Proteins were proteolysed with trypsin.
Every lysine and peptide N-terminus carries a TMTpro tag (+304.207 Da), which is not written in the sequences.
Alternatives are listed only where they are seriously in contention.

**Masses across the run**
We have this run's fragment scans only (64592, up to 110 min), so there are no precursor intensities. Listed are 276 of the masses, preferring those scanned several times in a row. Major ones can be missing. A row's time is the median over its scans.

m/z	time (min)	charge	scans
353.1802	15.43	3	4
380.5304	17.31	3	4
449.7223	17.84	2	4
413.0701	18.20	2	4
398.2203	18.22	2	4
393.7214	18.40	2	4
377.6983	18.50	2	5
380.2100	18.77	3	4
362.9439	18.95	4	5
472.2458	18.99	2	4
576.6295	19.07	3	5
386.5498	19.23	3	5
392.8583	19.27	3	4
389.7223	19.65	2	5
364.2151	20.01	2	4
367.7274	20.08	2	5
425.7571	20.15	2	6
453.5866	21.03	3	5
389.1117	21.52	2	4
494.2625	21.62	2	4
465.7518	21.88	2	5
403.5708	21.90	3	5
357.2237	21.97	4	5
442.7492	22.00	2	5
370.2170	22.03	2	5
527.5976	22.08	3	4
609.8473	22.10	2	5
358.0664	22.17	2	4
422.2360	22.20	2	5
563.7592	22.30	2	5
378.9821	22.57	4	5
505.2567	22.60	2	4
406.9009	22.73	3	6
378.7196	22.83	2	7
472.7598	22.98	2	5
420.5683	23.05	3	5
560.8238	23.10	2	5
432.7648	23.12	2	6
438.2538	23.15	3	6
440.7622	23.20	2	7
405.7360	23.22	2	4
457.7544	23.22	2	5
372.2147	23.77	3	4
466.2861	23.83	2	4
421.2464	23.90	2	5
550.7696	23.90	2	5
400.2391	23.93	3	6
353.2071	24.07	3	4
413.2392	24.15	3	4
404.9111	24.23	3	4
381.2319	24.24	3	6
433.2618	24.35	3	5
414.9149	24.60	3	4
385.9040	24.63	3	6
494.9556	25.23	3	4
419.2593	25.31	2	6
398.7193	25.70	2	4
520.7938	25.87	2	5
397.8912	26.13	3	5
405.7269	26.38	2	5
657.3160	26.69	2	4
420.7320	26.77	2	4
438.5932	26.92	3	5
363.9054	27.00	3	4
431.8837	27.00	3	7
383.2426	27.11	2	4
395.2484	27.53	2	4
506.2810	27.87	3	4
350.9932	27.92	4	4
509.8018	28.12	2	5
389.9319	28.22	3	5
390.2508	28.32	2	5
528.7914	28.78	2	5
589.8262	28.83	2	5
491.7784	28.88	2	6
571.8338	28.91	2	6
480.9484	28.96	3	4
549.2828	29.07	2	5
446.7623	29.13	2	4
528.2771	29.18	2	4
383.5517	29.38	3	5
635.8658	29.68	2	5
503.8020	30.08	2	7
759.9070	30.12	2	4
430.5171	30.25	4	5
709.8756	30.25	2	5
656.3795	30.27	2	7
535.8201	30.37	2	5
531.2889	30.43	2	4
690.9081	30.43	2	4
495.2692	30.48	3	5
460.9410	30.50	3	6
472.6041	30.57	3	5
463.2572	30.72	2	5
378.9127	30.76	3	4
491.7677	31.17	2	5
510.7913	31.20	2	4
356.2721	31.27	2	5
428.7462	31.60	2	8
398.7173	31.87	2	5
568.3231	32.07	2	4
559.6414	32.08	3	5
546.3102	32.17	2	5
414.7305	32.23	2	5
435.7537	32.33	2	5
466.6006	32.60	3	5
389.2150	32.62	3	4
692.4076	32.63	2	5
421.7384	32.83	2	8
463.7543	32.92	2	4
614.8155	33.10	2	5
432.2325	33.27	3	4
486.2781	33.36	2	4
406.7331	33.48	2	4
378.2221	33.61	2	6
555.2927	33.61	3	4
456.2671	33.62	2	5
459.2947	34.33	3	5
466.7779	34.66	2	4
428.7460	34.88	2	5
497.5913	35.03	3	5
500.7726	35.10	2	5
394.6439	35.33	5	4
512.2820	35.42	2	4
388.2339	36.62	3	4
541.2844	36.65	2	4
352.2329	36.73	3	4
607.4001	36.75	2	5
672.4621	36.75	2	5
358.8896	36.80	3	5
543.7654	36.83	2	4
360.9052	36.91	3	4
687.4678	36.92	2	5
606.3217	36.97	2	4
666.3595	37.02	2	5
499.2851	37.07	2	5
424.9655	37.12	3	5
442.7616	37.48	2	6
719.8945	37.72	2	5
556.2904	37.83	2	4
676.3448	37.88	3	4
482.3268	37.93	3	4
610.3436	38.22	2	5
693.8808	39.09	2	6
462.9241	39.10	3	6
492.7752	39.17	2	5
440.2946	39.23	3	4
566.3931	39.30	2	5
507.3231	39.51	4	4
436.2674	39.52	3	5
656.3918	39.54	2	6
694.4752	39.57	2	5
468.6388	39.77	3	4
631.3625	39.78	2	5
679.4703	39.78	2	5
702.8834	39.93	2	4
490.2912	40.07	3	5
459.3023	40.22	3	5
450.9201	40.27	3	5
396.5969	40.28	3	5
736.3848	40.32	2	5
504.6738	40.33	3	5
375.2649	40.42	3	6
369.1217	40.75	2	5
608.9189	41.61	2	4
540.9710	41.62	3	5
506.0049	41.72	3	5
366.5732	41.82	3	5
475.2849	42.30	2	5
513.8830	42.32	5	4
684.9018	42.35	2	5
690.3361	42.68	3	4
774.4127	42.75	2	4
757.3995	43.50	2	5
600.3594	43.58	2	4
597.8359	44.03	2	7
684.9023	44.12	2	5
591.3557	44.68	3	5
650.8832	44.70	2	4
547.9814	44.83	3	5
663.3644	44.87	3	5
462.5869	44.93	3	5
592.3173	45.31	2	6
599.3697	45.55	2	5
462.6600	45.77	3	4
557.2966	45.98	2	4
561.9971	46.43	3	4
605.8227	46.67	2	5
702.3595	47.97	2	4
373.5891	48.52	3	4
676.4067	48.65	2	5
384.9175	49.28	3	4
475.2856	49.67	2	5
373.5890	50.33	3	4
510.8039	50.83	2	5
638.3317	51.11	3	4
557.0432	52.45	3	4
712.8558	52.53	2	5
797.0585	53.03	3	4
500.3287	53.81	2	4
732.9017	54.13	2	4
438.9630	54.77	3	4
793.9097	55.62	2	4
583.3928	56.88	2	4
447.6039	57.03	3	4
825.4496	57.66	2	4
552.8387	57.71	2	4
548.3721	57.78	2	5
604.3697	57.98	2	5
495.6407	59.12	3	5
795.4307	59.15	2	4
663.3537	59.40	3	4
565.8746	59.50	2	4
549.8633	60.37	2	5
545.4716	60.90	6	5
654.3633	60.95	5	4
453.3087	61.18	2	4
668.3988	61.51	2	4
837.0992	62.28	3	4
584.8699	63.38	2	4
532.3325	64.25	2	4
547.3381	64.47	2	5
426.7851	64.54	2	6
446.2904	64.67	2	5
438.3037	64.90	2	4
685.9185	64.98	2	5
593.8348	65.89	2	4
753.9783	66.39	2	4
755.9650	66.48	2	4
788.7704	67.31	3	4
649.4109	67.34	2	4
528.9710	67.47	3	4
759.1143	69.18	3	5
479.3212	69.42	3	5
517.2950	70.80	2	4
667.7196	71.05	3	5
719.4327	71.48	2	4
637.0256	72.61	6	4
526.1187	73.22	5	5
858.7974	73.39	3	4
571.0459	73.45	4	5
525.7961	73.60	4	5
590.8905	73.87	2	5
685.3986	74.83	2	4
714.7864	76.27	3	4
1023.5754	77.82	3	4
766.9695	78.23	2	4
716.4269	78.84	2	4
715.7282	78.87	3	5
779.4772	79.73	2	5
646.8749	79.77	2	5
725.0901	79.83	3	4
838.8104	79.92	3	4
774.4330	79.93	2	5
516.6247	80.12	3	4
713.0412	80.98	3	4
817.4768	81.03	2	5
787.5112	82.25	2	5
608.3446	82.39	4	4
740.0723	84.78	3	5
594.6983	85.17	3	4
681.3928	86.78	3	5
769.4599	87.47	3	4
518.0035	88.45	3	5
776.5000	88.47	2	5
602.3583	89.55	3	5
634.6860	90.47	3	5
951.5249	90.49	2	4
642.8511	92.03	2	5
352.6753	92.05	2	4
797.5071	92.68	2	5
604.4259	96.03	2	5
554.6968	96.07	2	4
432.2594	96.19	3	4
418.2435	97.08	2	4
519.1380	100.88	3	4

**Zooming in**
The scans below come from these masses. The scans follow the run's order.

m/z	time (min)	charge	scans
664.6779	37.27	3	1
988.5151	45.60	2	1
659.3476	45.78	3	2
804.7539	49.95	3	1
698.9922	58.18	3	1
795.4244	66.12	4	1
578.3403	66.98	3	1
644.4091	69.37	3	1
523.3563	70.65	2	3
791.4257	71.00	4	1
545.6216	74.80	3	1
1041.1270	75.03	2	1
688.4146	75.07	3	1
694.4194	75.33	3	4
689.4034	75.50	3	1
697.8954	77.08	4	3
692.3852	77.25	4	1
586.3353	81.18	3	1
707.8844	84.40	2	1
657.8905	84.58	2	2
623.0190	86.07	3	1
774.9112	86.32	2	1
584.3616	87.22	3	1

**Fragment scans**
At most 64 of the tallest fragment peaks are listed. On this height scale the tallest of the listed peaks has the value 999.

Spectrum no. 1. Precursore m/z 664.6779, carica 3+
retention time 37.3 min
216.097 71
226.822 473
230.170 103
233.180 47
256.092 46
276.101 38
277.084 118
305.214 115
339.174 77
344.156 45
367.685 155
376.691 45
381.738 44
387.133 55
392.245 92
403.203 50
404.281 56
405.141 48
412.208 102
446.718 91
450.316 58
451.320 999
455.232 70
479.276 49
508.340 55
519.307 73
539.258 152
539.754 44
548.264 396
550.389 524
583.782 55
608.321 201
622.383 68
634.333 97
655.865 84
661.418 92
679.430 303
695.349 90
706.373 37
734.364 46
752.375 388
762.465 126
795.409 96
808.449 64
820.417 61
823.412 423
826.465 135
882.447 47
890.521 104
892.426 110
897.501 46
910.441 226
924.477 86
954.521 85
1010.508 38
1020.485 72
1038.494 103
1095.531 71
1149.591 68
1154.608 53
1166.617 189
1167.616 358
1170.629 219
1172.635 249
Best match: SSESGASQGAM[+15.9949]EVK
Estimated confidence: 0.99
Fragment annotation: 216.097 (internal SQ), 276.101 (internal GAM[+15.9949]), 277.084 (internal M[+15.9949]E), 305.214 (whole tag), 344.156 (internal GASQ), 392.245 (b1), 405.141 (internal GAM[+15.9949]E), 451.320 (y1), 479.276 (b2), 550.389 (y2), 608.321 (b3), 661.418 (y3-H2O), 679.430 (y3), 695.349 (b4), 734.364 (b5-H2O), 752.375 (b5), 762.465 (y4-CH4SO), 808.449 (y4-H2O), 823.412 (b6), 826.465 (y4), 882.447 (a7), 890.521 (y6-CH4SO), 892.426 (b7-H2O), 897.501 (y5), 910.441 (b7), 954.521 (y6), 1010.508 (a8), 1020.485 (b8-H2O), 1038.494 (b8), 1095.531 (b9)

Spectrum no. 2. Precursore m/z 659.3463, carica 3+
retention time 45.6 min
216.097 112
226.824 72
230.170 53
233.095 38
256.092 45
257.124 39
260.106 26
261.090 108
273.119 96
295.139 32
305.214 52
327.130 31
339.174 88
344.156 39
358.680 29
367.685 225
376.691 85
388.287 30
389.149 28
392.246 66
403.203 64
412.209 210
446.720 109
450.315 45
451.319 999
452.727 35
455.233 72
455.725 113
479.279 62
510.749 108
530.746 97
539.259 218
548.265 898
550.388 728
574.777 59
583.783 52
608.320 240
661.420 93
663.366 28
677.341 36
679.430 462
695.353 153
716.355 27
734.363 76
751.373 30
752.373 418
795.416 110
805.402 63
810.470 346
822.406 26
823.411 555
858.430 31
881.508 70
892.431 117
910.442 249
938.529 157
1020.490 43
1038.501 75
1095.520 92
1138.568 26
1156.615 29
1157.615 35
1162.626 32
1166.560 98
Compared with scan 1, this peptide measures about 15.99 Da lighter. Shared peaks include that scan's b5, b6, b7, b8, b9, y1, y2 and y3. Shifted by that mass: that scan's y4 to 810.470, y5 to 881.508, y6 to 938.529.
Best match: SSESGASQGAMEVK
Estimated confidence: 0.99
Fragment annotation: 216.097 (internal SQ), 233.095 (internal ME-CO), 257.124 (internal QGA), 260.106 (internal GAM), 261.090 (internal ME), 273.119 (internal SQG), 305.214 (whole tag), 344.156 (internal GASQ), 389.149 (internal GAME), 392.246 (b1), 451.319 (y1), 479.279 (b2), 550.388 (y2), 608.320 (b3), 661.420 (y3-H2O), 677.341 (b4-H2O), 679.430 (y3), 695.353 (b4), 734.363 (b5-H2O), 752.373 (b5), 795.416 (a6), 805.402 (b6-H2O), 810.470 (y4), 823.411 (b6), 881.508 (y5), 892.431 (b7-H2O), 910.442 (b7), 938.529 (y6), 1020.490 (b8-H2O), 1038.501 (b8), 1095.520 (b9), 1138.568 (a10), 1166.560 (b10)

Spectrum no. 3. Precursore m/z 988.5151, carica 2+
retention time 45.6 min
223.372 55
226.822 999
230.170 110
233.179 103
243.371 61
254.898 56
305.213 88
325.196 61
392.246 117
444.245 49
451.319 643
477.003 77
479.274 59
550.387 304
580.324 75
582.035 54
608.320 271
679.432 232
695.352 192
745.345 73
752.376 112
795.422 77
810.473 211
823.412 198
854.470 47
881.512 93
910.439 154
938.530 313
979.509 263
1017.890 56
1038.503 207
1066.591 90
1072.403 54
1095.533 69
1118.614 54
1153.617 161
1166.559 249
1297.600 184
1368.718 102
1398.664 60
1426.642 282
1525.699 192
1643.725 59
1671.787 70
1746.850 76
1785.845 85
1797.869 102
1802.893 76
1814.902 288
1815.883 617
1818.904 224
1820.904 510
The same neutral mass as scan 2, at another charge and at about the same time. Shared peaks include that scan's b9, b10, y1, y2, y3, y4, y5 and y6.
Best match: SSESGASQGAMEVK
Estimated confidence: 0.99
Fragment annotation: 305.213 (whole tag), 392.246 (b1), 451.319 (y1), 479.274 (b2), 550.387 (y2), 580.324 (a3), 608.320 (b3), 679.432 (y3), 695.352 (b4), 752.376 (b5), 810.473 (y4), 823.412 (b6), 881.512 (y5), 910.439 (b7), 938.530 (y6), 979.509 (precursor-H2O^2), 1038.503 (b8), 1066.591 (y7), 1095.533 (b9), 1153.617 (y8), 1166.559 (b10), 1297.600 (b11), 1368.718 (y11), 1426.642 (b12), 1525.699 (b13)

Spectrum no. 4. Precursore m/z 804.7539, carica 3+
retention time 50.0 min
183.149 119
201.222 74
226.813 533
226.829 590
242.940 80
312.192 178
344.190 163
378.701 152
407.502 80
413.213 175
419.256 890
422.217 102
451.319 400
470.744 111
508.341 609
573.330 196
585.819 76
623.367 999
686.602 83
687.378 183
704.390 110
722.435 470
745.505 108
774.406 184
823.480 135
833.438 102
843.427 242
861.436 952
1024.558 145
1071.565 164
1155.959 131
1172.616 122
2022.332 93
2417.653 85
Best match: NPGNSSPITSESNTVDGK
Estimated confidence: 0.99
Fragment annotation: 312.192 (internal PIT), 419.256 (b1), 451.319 (y1), 508.341 (y2), 573.330 (b3), 623.367 (y3), 687.378 (b4), 722.435 (y4), 774.406 (b5), 823.480 (y5), 833.438 (a6), 843.427 (b6-H2O), 861.436 (b6), 1024.558 (y7), 1071.565 (b8), 1172.616 (b9)

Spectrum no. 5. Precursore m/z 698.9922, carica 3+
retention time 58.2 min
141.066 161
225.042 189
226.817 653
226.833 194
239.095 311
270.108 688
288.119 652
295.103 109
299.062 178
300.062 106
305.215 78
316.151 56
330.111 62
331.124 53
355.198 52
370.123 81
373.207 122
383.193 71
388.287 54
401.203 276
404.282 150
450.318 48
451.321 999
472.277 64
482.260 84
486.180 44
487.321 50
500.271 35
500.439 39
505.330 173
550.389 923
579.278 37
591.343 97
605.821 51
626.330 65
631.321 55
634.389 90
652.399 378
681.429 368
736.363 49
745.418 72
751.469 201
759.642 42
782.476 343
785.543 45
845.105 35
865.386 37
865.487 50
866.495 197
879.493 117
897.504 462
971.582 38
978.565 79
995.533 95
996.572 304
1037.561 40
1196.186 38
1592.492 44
Best match: VTFVDENTSSSTSSNSE
Estimated confidence: 0.90
Fragment annotation: 305.215 (whole tag), 331.124 (y3-H2O), 404.282 (b1), 487.321 (b2-H2O), 505.330 (b2), 634.389 (b3-H2O), 652.399 (b3), 751.469 (b4), 866.495 (b5), 995.533 (b6)

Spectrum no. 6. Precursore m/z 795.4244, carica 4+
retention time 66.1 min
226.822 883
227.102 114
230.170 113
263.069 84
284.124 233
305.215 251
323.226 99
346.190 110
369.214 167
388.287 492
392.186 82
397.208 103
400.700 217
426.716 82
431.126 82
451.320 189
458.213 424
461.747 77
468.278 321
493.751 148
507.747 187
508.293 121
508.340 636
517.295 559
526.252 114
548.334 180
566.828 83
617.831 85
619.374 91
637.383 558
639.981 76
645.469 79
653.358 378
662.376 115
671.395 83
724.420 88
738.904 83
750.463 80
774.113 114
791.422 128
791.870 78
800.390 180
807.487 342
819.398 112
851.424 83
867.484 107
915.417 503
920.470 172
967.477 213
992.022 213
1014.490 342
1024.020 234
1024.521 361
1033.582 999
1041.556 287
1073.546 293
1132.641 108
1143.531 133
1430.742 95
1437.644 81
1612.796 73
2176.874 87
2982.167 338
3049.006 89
Best match: YGQM[+15.9949]DVEENDKLVPEGIEGK
Estimated confidence: 0.99
Fragment annotation: 227.102 (internal PE), 263.069 (internal M[+15.9949]D), 284.124 (internal PEG), 305.215 (whole tag), 397.208 (internal PEGI), 451.320 (y1), 468.278 (b1), 508.293 (y7-H2O^2), 508.340 (y2), 517.295 (y7^2), 526.252 (internal PEGIE), 548.334 (internal DK), 566.828 (y8^2), 619.374 (y3-H2O), 637.383 (y3), 653.358 (b3), 662.376 (internal NDK), 750.463 (y4), 791.422 (internal ENDK), 800.390 (b4), 807.487 (y5), 851.424 (b5-CH4SO), 915.417 (b5), 967.477 (b11^2), 1014.490 (b6), 1024.020 (b12^2), 1024.521 (b12^2 13C), 1033.582 (y7), 1073.546 (b13^2), 1132.641 (y8), 1143.531 (b7), 1437.644 (b10-CH4SO)

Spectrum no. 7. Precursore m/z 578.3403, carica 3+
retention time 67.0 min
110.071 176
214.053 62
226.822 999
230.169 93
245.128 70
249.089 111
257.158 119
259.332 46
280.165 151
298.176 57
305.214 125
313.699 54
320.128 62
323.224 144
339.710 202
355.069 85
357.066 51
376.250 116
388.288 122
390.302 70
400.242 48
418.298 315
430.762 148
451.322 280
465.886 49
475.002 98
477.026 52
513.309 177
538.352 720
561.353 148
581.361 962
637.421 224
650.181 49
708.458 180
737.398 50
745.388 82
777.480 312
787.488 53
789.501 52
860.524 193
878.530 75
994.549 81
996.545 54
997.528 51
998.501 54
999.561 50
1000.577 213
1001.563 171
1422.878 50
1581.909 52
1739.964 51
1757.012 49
Best match: LYPVTM[+15.9949]AVSK
Estimated confidence: 0.90
Fragment annotation: 249.089 (internal TM[+15.9949]), 280.165 (internal PVT-H2O), 298.176 (internal PVT), 305.214 (whole tag), 320.128 (internal TM[+15.9949]A), 390.302 (a1), 418.298 (b1), 451.322 (y1), 538.352 (y2), 581.361 (b2), 637.421 (y3), 708.458 (y4), 777.480 (b4), 860.524 (b5-H2O), 878.530 (b5)

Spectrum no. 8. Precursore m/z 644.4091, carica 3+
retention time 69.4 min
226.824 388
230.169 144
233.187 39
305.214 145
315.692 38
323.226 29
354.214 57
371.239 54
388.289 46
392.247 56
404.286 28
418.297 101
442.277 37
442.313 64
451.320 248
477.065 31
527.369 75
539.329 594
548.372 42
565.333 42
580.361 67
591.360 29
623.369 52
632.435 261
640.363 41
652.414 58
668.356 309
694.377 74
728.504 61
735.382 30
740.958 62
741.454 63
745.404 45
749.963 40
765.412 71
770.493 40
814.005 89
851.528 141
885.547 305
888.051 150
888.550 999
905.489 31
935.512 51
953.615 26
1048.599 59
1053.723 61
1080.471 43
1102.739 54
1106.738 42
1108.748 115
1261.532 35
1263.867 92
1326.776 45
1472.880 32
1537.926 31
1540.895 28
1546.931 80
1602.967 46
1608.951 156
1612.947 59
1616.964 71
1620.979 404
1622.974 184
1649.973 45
Best match: SFEPLGLKK
Estimated confidence: 0.99
Fragment annotation: 305.214 (whole tag), 392.247 (b1), 442.313 (y2^2), 451.320 (y1), 527.369 (y4^2), 632.435 (y6^2), 640.363 (a3), 668.356 (b3), 740.958 (b8^2), 741.454 (b8^2 13C), 765.412 (b4), 770.493 (y8^2), 935.512 (b6), 1048.599 (b7), 1053.723 (y4), 1263.867 (y6)

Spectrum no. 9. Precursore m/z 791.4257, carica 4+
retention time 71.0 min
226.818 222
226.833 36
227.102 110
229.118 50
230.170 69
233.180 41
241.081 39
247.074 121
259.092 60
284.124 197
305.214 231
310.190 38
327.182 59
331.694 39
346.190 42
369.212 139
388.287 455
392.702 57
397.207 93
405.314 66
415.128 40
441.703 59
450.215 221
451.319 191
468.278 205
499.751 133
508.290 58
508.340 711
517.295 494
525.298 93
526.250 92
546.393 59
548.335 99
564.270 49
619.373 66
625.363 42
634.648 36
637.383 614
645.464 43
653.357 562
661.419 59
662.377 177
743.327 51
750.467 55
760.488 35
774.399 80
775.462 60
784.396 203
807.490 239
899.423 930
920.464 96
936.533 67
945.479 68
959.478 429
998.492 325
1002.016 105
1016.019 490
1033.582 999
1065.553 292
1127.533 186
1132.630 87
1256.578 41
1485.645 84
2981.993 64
Compared with scan 6, the neutral mass is about 15.99 Da lighter. The peaks in common include that scan's b3, y1, y2, y3, y4, y5, y7 and y7^2. Shifted by that mass, divided by the ion's charge: that scan's b4 to 784.396, b5 to 899.423, b6 to 998.492, b7 to 1127.533, b11^2 to 959.478.
Best match: YGQMDVEENDKLVPEGIEGK
Estimated confidence: 0.99
Fragment annotation: 227.102 (internal PE), 229.118 (internal VE), 241.081 (internal EE-H2O), 247.074 (internal MD), 259.092 (internal EE), 284.124 (internal PEG), 305.214 (whole tag), 310.190 (y3-H2O^2), 397.207 (internal PEGI), 451.319 (y1), 468.278 (b1), 508.290 (y7-H2O^2), 508.340 (y2), 517.295 (y7^2), 525.298 (b2), 526.250 (internal PEGIE), 546.393 (internal KL), 548.335 (internal DK), 619.373 (y3-H2O), 625.363 (a3), 637.383 (y3), 645.464 (internal KLV), 653.357 (b3), 661.419 (internal DKL), 662.377 (internal NDK), 750.467 (y4), 760.488 (internal DKLV), 775.462 (internal NDKL), 784.396 (b4), 807.490 (y5), 899.423 (b5), 936.533 (y6), 959.478 (b11^2), 998.492 (b6), 1016.019 (b12^2), 1033.582 (y7), 1065.553 (b13^2), 1127.533 (b7), 1132.630 (y15^2), 1256.578 (b8), 1485.645 (b10)

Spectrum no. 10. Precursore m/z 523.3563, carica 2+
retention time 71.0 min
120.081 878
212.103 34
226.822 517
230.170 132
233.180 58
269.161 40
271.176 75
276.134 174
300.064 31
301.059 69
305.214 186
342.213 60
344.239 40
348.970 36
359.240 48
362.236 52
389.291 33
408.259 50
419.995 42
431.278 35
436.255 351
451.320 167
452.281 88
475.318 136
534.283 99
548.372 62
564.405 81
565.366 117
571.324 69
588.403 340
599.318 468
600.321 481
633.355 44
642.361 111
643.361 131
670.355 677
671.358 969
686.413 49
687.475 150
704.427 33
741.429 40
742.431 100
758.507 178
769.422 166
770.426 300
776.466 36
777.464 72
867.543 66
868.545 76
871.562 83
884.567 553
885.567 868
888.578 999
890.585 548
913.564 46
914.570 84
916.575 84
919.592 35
Best match: GLIVALR
Estimated confidence: 0.90
Fragment annotation: 271.176 (y2-NH3), 305.214 (whole tag), 342.213 (y3-NH3), 359.240 (y3), 362.236 (b1), 475.318 (b2), 588.403 (b3), 687.475 (b4), 758.507 (b5)

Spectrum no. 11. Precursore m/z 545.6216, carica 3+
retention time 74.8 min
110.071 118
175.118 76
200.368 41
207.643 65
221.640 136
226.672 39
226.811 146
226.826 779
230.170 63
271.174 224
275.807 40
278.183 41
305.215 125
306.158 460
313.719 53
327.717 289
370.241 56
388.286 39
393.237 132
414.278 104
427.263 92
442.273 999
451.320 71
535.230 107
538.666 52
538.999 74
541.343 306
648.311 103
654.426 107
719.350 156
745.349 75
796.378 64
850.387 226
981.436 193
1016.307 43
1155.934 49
Best match: HVLMMALNDMR
Estimated confidence: 0.99
Fragment annotation: 110.071 (H immonium), 175.118 (y1), 221.640 (b1^2), 271.174 (b2^2), 305.215 (whole tag), 306.158 (y2), 327.717 (b3^2), 393.237 (b4^2), 414.278 (a1), 442.273 (b1), 535.230 (y4), 541.343 (b2), 648.311 (y5), 654.426 (b3), 719.350 (y6), 850.387 (y7), 981.436 (y8)

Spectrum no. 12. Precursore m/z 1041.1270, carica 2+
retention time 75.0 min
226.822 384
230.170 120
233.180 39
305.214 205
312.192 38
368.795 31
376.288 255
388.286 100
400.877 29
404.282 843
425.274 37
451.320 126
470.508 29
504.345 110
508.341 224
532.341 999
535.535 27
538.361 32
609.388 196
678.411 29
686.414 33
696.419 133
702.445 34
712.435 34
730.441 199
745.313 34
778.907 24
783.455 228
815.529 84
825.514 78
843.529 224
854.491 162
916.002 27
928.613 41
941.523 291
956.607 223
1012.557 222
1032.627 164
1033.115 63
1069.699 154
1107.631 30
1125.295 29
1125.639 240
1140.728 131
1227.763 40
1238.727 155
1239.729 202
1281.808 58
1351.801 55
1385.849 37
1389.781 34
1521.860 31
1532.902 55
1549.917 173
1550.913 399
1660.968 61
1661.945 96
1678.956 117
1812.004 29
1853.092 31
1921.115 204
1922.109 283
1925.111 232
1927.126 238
Best match: VQPTIILASASSTGK
Estimated confidence: 0.99
Fragment annotation: 305.214 (whole tag), 312.192 (internal PTI), 376.288 (a1), 404.282 (b1), 425.274 (internal PTII), 451.320 (y1), 504.345 (a2), 508.341 (y2), 532.341 (b2), 538.361 (internal PTIIL), 609.388 (y3), 678.411 (y4-H2O), 696.419 (y4), 702.445 (a4), 712.435 (b4-H2O), 730.441 (b4), 783.455 (y5), 815.529 (a5), 825.514 (b5-H2O), 843.529 (b5), 854.491 (y6), 928.613 (a6), 941.523 (y7), 956.607 (b6), 1012.557 (y8), 1069.699 (b7), 1107.631 (y9-H2O), 1125.639 (y9), 1140.728 (b8), 1227.763 (b9), 1238.727 (y10), 1239.729 (y10 13C), 1351.801 (y11), 1532.902 (y13-NH3), 1549.917 (y13)

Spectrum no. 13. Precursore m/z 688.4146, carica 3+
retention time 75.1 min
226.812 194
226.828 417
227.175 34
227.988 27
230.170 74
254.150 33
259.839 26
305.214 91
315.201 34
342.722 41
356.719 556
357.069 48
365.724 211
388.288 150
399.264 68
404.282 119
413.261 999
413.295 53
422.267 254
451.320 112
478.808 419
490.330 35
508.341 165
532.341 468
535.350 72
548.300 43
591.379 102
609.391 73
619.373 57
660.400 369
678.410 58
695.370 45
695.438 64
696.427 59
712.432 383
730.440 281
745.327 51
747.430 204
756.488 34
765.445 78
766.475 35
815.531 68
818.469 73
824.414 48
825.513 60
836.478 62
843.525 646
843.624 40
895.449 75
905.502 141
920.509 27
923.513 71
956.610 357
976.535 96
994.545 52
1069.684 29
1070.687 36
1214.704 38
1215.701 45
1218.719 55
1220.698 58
Best match: no confident match

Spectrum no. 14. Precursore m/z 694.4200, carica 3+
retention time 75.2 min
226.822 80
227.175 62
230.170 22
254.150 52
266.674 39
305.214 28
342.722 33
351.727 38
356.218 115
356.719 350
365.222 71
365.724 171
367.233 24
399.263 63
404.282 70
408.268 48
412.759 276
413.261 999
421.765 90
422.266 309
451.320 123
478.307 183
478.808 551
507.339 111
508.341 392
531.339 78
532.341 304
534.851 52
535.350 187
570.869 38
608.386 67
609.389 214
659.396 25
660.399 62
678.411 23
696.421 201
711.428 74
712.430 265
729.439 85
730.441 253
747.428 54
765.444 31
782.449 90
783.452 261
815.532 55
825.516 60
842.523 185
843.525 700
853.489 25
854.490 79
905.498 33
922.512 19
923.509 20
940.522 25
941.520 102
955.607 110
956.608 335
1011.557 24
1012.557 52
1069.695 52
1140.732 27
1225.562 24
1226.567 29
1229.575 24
The same neutral mass as scan 12, in a different charge state and at about the same time. The peaks in common include scan 12's y1, y2, y3, y4, y5, y6, y7 and y8.
Best match: VQPTIILASASSTGK
Estimated confidence: 0.99
Fragment annotation: 227.175 (internal II), 305.214 (whole tag), 404.282 (b1), 451.320 (y1), 508.341 (y2), 532.341 (b2), 609.389 (y3), 678.411 (y4-H2O), 696.421 (y4), 712.430 (b4-H2O), 730.441 (b4), 765.444 (y5-H2O), 783.452 (y5), 815.532 (a5), 825.516 (b5-H2O), 843.525 (b5), 854.490 (y6), 923.509 (y7-H2O), 941.520 (y7), 956.608 (b6), 1012.557 (y8), 1069.695 (b7), 1140.732 (b8)

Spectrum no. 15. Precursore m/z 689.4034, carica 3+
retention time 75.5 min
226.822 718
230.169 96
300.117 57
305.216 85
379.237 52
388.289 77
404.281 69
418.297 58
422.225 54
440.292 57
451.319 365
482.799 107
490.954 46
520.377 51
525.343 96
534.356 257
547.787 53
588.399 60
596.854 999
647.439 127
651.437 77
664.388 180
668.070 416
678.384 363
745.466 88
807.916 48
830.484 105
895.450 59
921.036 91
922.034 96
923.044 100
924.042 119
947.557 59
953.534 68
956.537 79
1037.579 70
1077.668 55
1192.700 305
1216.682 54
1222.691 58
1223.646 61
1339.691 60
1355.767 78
Best match: RVALYGIDYLM[+15.9949]K
Estimated confidence: 0.90
Fragment annotation: 305.216 (whole tag), 451.319 (y1), 482.799 (b6^2), 534.356 (y2-CH4SO), 596.854 (b8^2), 647.439 (y3-CH4SO), 668.070 (precursor-CH4SO^3), 678.384 (b9^2), 947.557 (b6-NH3), 1077.668 (b7), 1192.700 (b8), 1355.767 (b9)

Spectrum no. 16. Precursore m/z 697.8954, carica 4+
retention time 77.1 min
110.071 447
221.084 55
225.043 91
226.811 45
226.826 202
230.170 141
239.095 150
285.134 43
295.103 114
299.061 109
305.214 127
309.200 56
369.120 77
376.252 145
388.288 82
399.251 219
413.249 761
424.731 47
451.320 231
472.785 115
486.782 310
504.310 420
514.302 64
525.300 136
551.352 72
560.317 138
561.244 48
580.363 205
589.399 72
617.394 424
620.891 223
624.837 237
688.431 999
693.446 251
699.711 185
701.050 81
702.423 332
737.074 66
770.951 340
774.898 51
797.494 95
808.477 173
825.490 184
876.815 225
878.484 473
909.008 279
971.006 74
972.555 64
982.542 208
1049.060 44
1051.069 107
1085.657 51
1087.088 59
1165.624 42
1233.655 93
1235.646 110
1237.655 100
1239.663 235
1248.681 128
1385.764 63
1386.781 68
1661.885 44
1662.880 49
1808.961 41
Best match: AQIAHFFEHYKDLEK
Estimated confidence: 0.99
Fragment annotation: 110.071 (H immonium), 285.134 (internal HF), 305.214 (whole tag), 376.252 (b1), 413.249 (b5^2), 451.320 (y1), 486.782 (b6^2), 504.310 (b2), 514.302 (y7^3), 560.317 (b7^2), 561.244 (internal HFFE), 580.363 (y2), 589.399 (a3), 617.394 (b3), 620.891 (y5^2), 624.837 (b8^2), 688.431 (b4), 693.446 (y3), 701.050 (y11^3), 702.423 (y6^2), 737.074 (b13^3), 770.951 (y7^2), 774.898 (b10^2), 797.494 (a5), 808.477 (y4), 825.490 (b5), 909.008 (y9^2), 972.555 (b6), 982.542 (y10^2), 1051.069 (y11^2)

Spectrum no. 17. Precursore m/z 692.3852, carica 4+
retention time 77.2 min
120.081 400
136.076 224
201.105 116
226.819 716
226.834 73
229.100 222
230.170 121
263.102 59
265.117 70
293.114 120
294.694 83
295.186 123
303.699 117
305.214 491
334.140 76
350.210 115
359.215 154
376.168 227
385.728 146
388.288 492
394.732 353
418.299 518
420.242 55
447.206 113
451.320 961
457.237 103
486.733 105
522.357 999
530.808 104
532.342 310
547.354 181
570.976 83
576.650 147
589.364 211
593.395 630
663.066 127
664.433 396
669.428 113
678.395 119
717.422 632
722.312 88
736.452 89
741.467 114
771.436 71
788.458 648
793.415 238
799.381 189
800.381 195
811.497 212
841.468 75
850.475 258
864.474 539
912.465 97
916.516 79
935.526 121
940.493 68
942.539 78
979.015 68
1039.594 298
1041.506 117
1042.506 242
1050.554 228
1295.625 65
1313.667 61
Best match: INGQAFDMNKPMFAAAK
Estimated confidence: 0.99
Fragment annotation: 120.081 (F immonium), 201.105 (internal PM-CO), 229.100 (internal PM), 263.102 (internal FD), 305.214 (whole tag), 334.140 (internal AFD), 376.168 (internal PMF), 418.299 (b1), 447.206 (internal PMFA), 451.320 (y1), 522.357 (y2), 532.342 (b2), 547.354 (internal NK), 589.364 (b3), 593.395 (y3), 664.433 (y4), 678.395 (internal MNK), 717.422 (b4), 736.452 (y8^2), 771.436 (b5-NH3), 788.458 (b5), 793.415 (internal DMNK), 811.497 (y5), 850.475 (y10-NH3^2), 864.474 (b10^2), 935.526 (b6), 942.539 (y6), 1039.594 (y7), 1050.554 (b7)

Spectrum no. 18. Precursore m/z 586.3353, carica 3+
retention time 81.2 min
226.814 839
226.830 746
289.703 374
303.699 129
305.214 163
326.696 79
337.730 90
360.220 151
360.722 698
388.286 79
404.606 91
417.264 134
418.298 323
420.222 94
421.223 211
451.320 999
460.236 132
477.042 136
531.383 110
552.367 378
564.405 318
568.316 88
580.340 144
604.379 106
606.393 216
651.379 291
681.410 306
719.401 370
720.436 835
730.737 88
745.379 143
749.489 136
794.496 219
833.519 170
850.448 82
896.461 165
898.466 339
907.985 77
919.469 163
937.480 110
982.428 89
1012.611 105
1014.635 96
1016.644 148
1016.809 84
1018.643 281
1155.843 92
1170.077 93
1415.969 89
Best match: LWDMSAGQLK
Estimated confidence: 0.98
Fragment annotation: 305.214 (whole tag), 418.298 (b1), 451.320 (y1), 564.405 (y2), 604.379 (b2), 719.401 (b3), 749.489 (y4), 850.448 (b4), 919.469 (b5-H2O), 937.480 (b5)

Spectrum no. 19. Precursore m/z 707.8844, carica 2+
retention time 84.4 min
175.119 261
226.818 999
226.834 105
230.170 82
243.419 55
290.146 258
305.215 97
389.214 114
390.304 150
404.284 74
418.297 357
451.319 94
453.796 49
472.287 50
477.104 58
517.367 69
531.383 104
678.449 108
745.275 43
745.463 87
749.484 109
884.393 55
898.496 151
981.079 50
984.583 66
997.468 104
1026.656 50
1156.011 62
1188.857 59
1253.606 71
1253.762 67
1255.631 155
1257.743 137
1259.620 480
Best match: ILFAFNDDR
Estimated confidence: 0.85
Also possible: anything else (confidence 0.15)
Fragment annotation: 175.119 (y1), 290.146 (y2), 305.215 (whole tag), 390.304 (a1), 418.297 (b1), 531.383 (b2), 678.449 (b3), 749.484 (b4), 884.393 (y7), 997.468 (y8)

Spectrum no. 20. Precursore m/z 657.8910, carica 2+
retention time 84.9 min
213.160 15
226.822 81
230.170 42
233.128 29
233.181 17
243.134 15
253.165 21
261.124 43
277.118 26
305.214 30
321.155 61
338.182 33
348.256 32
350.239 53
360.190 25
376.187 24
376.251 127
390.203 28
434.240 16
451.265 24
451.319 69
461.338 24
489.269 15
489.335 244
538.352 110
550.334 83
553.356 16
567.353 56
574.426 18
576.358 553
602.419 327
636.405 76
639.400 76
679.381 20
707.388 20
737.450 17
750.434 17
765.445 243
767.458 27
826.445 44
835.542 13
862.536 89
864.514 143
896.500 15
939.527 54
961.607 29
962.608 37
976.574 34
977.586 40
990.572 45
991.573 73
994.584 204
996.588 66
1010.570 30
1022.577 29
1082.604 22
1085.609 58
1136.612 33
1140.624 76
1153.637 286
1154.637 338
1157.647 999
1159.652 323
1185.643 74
Best match: AIFEVIRY
Estimated confidence: 0.99
Fragment annotation: 305.214 (whole tag), 321.155 (y2-NH3), 338.182 (y2), 348.256 (a1), 376.187 (internal FEV), 376.251 (b1), 390.203 (internal IFE), 434.240 (y3-NH3), 451.265 (y3), 461.338 (a2), 489.269 (internal IFEV), 489.335 (b2), 550.334 (y4), 567.353 (b7^2), 636.405 (b3), 679.381 (y5), 737.450 (a4), 765.445 (b4), 826.445 (y6), 864.514 (b5), 939.527 (y7)
Further peaks fit a co-eluting peptide: ALIPYVIEQTSK/3 at m/z 657.40, with 451.319 (y1), 538.352 (y2), 602.419 (b3), 639.400 (y3), 767.458 (y4), 862.536 (b5), 896.500 (y5), 961.607 (b6)

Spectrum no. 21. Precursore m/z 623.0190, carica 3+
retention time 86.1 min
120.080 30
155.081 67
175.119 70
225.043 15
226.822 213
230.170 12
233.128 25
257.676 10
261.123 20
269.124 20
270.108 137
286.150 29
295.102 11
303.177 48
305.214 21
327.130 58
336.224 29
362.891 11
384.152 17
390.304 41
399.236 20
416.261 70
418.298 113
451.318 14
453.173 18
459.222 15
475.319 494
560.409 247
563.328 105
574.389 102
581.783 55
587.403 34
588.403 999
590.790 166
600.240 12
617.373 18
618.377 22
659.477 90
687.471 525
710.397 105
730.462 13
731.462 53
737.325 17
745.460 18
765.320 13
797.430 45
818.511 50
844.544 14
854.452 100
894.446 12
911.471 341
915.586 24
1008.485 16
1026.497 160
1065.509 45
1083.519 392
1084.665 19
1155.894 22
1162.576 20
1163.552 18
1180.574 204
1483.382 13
Best match: LGLVPGDGGSFFLQR
Estimated confidence: 0.99
Fragment annotation: 120.080 (F immonium), 155.081 (internal PG), 175.119 (y1), 270.108 (internal PGD), 286.150 (y2-NH3), 303.177 (y2), 305.214 (whole tag), 327.130 (internal PGDG), 384.152 (internal PGDGG), 390.304 (a1), 399.236 (y3-NH3), 416.261 (y3), 418.298 (b1), 475.319 (b2), 560.409 (a3), 563.328 (y4), 581.783 (y11-H2O^2), 588.403 (b3), 590.790 (y11^2), 659.477 (a4), 687.471 (b4), 710.397 (y5), 797.430 (y6), 854.452 (y7), 894.446 (y8-NH3), 911.471 (y8), 1008.485 (y9-H2O), 1026.497 (y9), 1065.509 (y10-H2O), 1083.519 (y10), 1163.552 (y11-NH3), 1180.574 (y11)

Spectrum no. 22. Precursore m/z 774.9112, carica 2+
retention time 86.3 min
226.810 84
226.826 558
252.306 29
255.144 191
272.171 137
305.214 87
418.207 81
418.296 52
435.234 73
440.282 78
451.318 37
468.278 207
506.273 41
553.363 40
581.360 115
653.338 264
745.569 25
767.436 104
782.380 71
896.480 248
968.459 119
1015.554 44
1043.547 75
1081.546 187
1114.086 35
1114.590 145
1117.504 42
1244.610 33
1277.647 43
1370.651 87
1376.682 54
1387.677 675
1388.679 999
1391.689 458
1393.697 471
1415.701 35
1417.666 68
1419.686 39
Best match: YLWEFAYPR
Estimated confidence: 0.99
Fragment annotation: 255.144 (y2-NH3), 272.171 (y2), 305.214 (whole tag), 418.207 (y3-NH3), 435.234 (y3), 440.282 (a1), 468.278 (b1), 506.273 (y4), 553.363 (a2), 581.360 (b2), 653.338 (y5), 767.436 (b3), 782.380 (y6), 896.480 (b4), 968.459 (y7), 1015.554 (a5), 1043.547 (b5), 1081.546 (y8), 1114.590 (b6), 1277.647 (b7)

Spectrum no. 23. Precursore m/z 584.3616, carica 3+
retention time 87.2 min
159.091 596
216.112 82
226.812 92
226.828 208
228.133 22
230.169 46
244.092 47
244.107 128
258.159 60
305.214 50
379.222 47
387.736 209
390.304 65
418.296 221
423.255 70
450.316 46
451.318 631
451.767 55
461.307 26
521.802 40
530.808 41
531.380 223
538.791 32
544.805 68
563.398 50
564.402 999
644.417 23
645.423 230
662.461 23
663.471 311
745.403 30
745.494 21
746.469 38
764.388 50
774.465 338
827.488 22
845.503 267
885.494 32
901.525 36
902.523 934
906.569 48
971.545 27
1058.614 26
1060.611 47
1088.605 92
Best match: LLNEAGWVLK
Estimated confidence: 0.99
Fragment annotation: 159.091 (W immonium), 216.112 (internal GW-CO), 228.133 (internal LN), 244.092 (internal NE), 244.107 (internal GW), 305.214 (whole tag), 390.304 (a1), 418.296 (b1), 451.318 (y1), 531.380 (b2), 564.402 (y2), 645.423 (b3), 663.471 (y3), 746.469 (a4), 774.465 (b4), 827.488 (b5-H2O), 845.503 (b5), 885.494 (b6-NH3), 902.523 (b6), 906.569 (y5), 1060.611 (a7), 1088.605 (b7)

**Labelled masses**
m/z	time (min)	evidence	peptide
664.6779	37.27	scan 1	SSESGASQGAM[+15.9949]EVK
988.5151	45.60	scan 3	SSESGASQGAMEVK
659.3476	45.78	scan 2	SSESGASQGAMEVK
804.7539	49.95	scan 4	NPGNSSPITSESNTVDGK
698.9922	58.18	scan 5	VTFVDENTSSSTSSNSE
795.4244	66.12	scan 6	YGQM[+15.9949]DVEENDKLVPEGIEGK
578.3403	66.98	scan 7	LYPVTM[+15.9949]AVSK
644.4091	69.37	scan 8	SFEPLGLKK
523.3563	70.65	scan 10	GLIVALR
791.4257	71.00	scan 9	YGQMDVEENDKLVPEGIEGK
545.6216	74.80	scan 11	HVLMMALNDMR
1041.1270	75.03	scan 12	VQPTIILASASSTGK
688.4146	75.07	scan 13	no label
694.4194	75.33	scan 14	VQPTIILASASSTGK
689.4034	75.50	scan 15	RVALYGIDYLM[+15.9949]K
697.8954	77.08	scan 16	AQIAHFFEHYKDLEK
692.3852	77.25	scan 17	INGQAFDMNKPMFAAAK
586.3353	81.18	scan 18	LWDMSAGQLK
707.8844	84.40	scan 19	ILFAFNDDR
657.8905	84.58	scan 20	AIFEVIRY
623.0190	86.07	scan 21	LGLVPGDGGSFFLQR
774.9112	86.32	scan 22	YLWEFAYPR
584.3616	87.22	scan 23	LLNEAGWVLK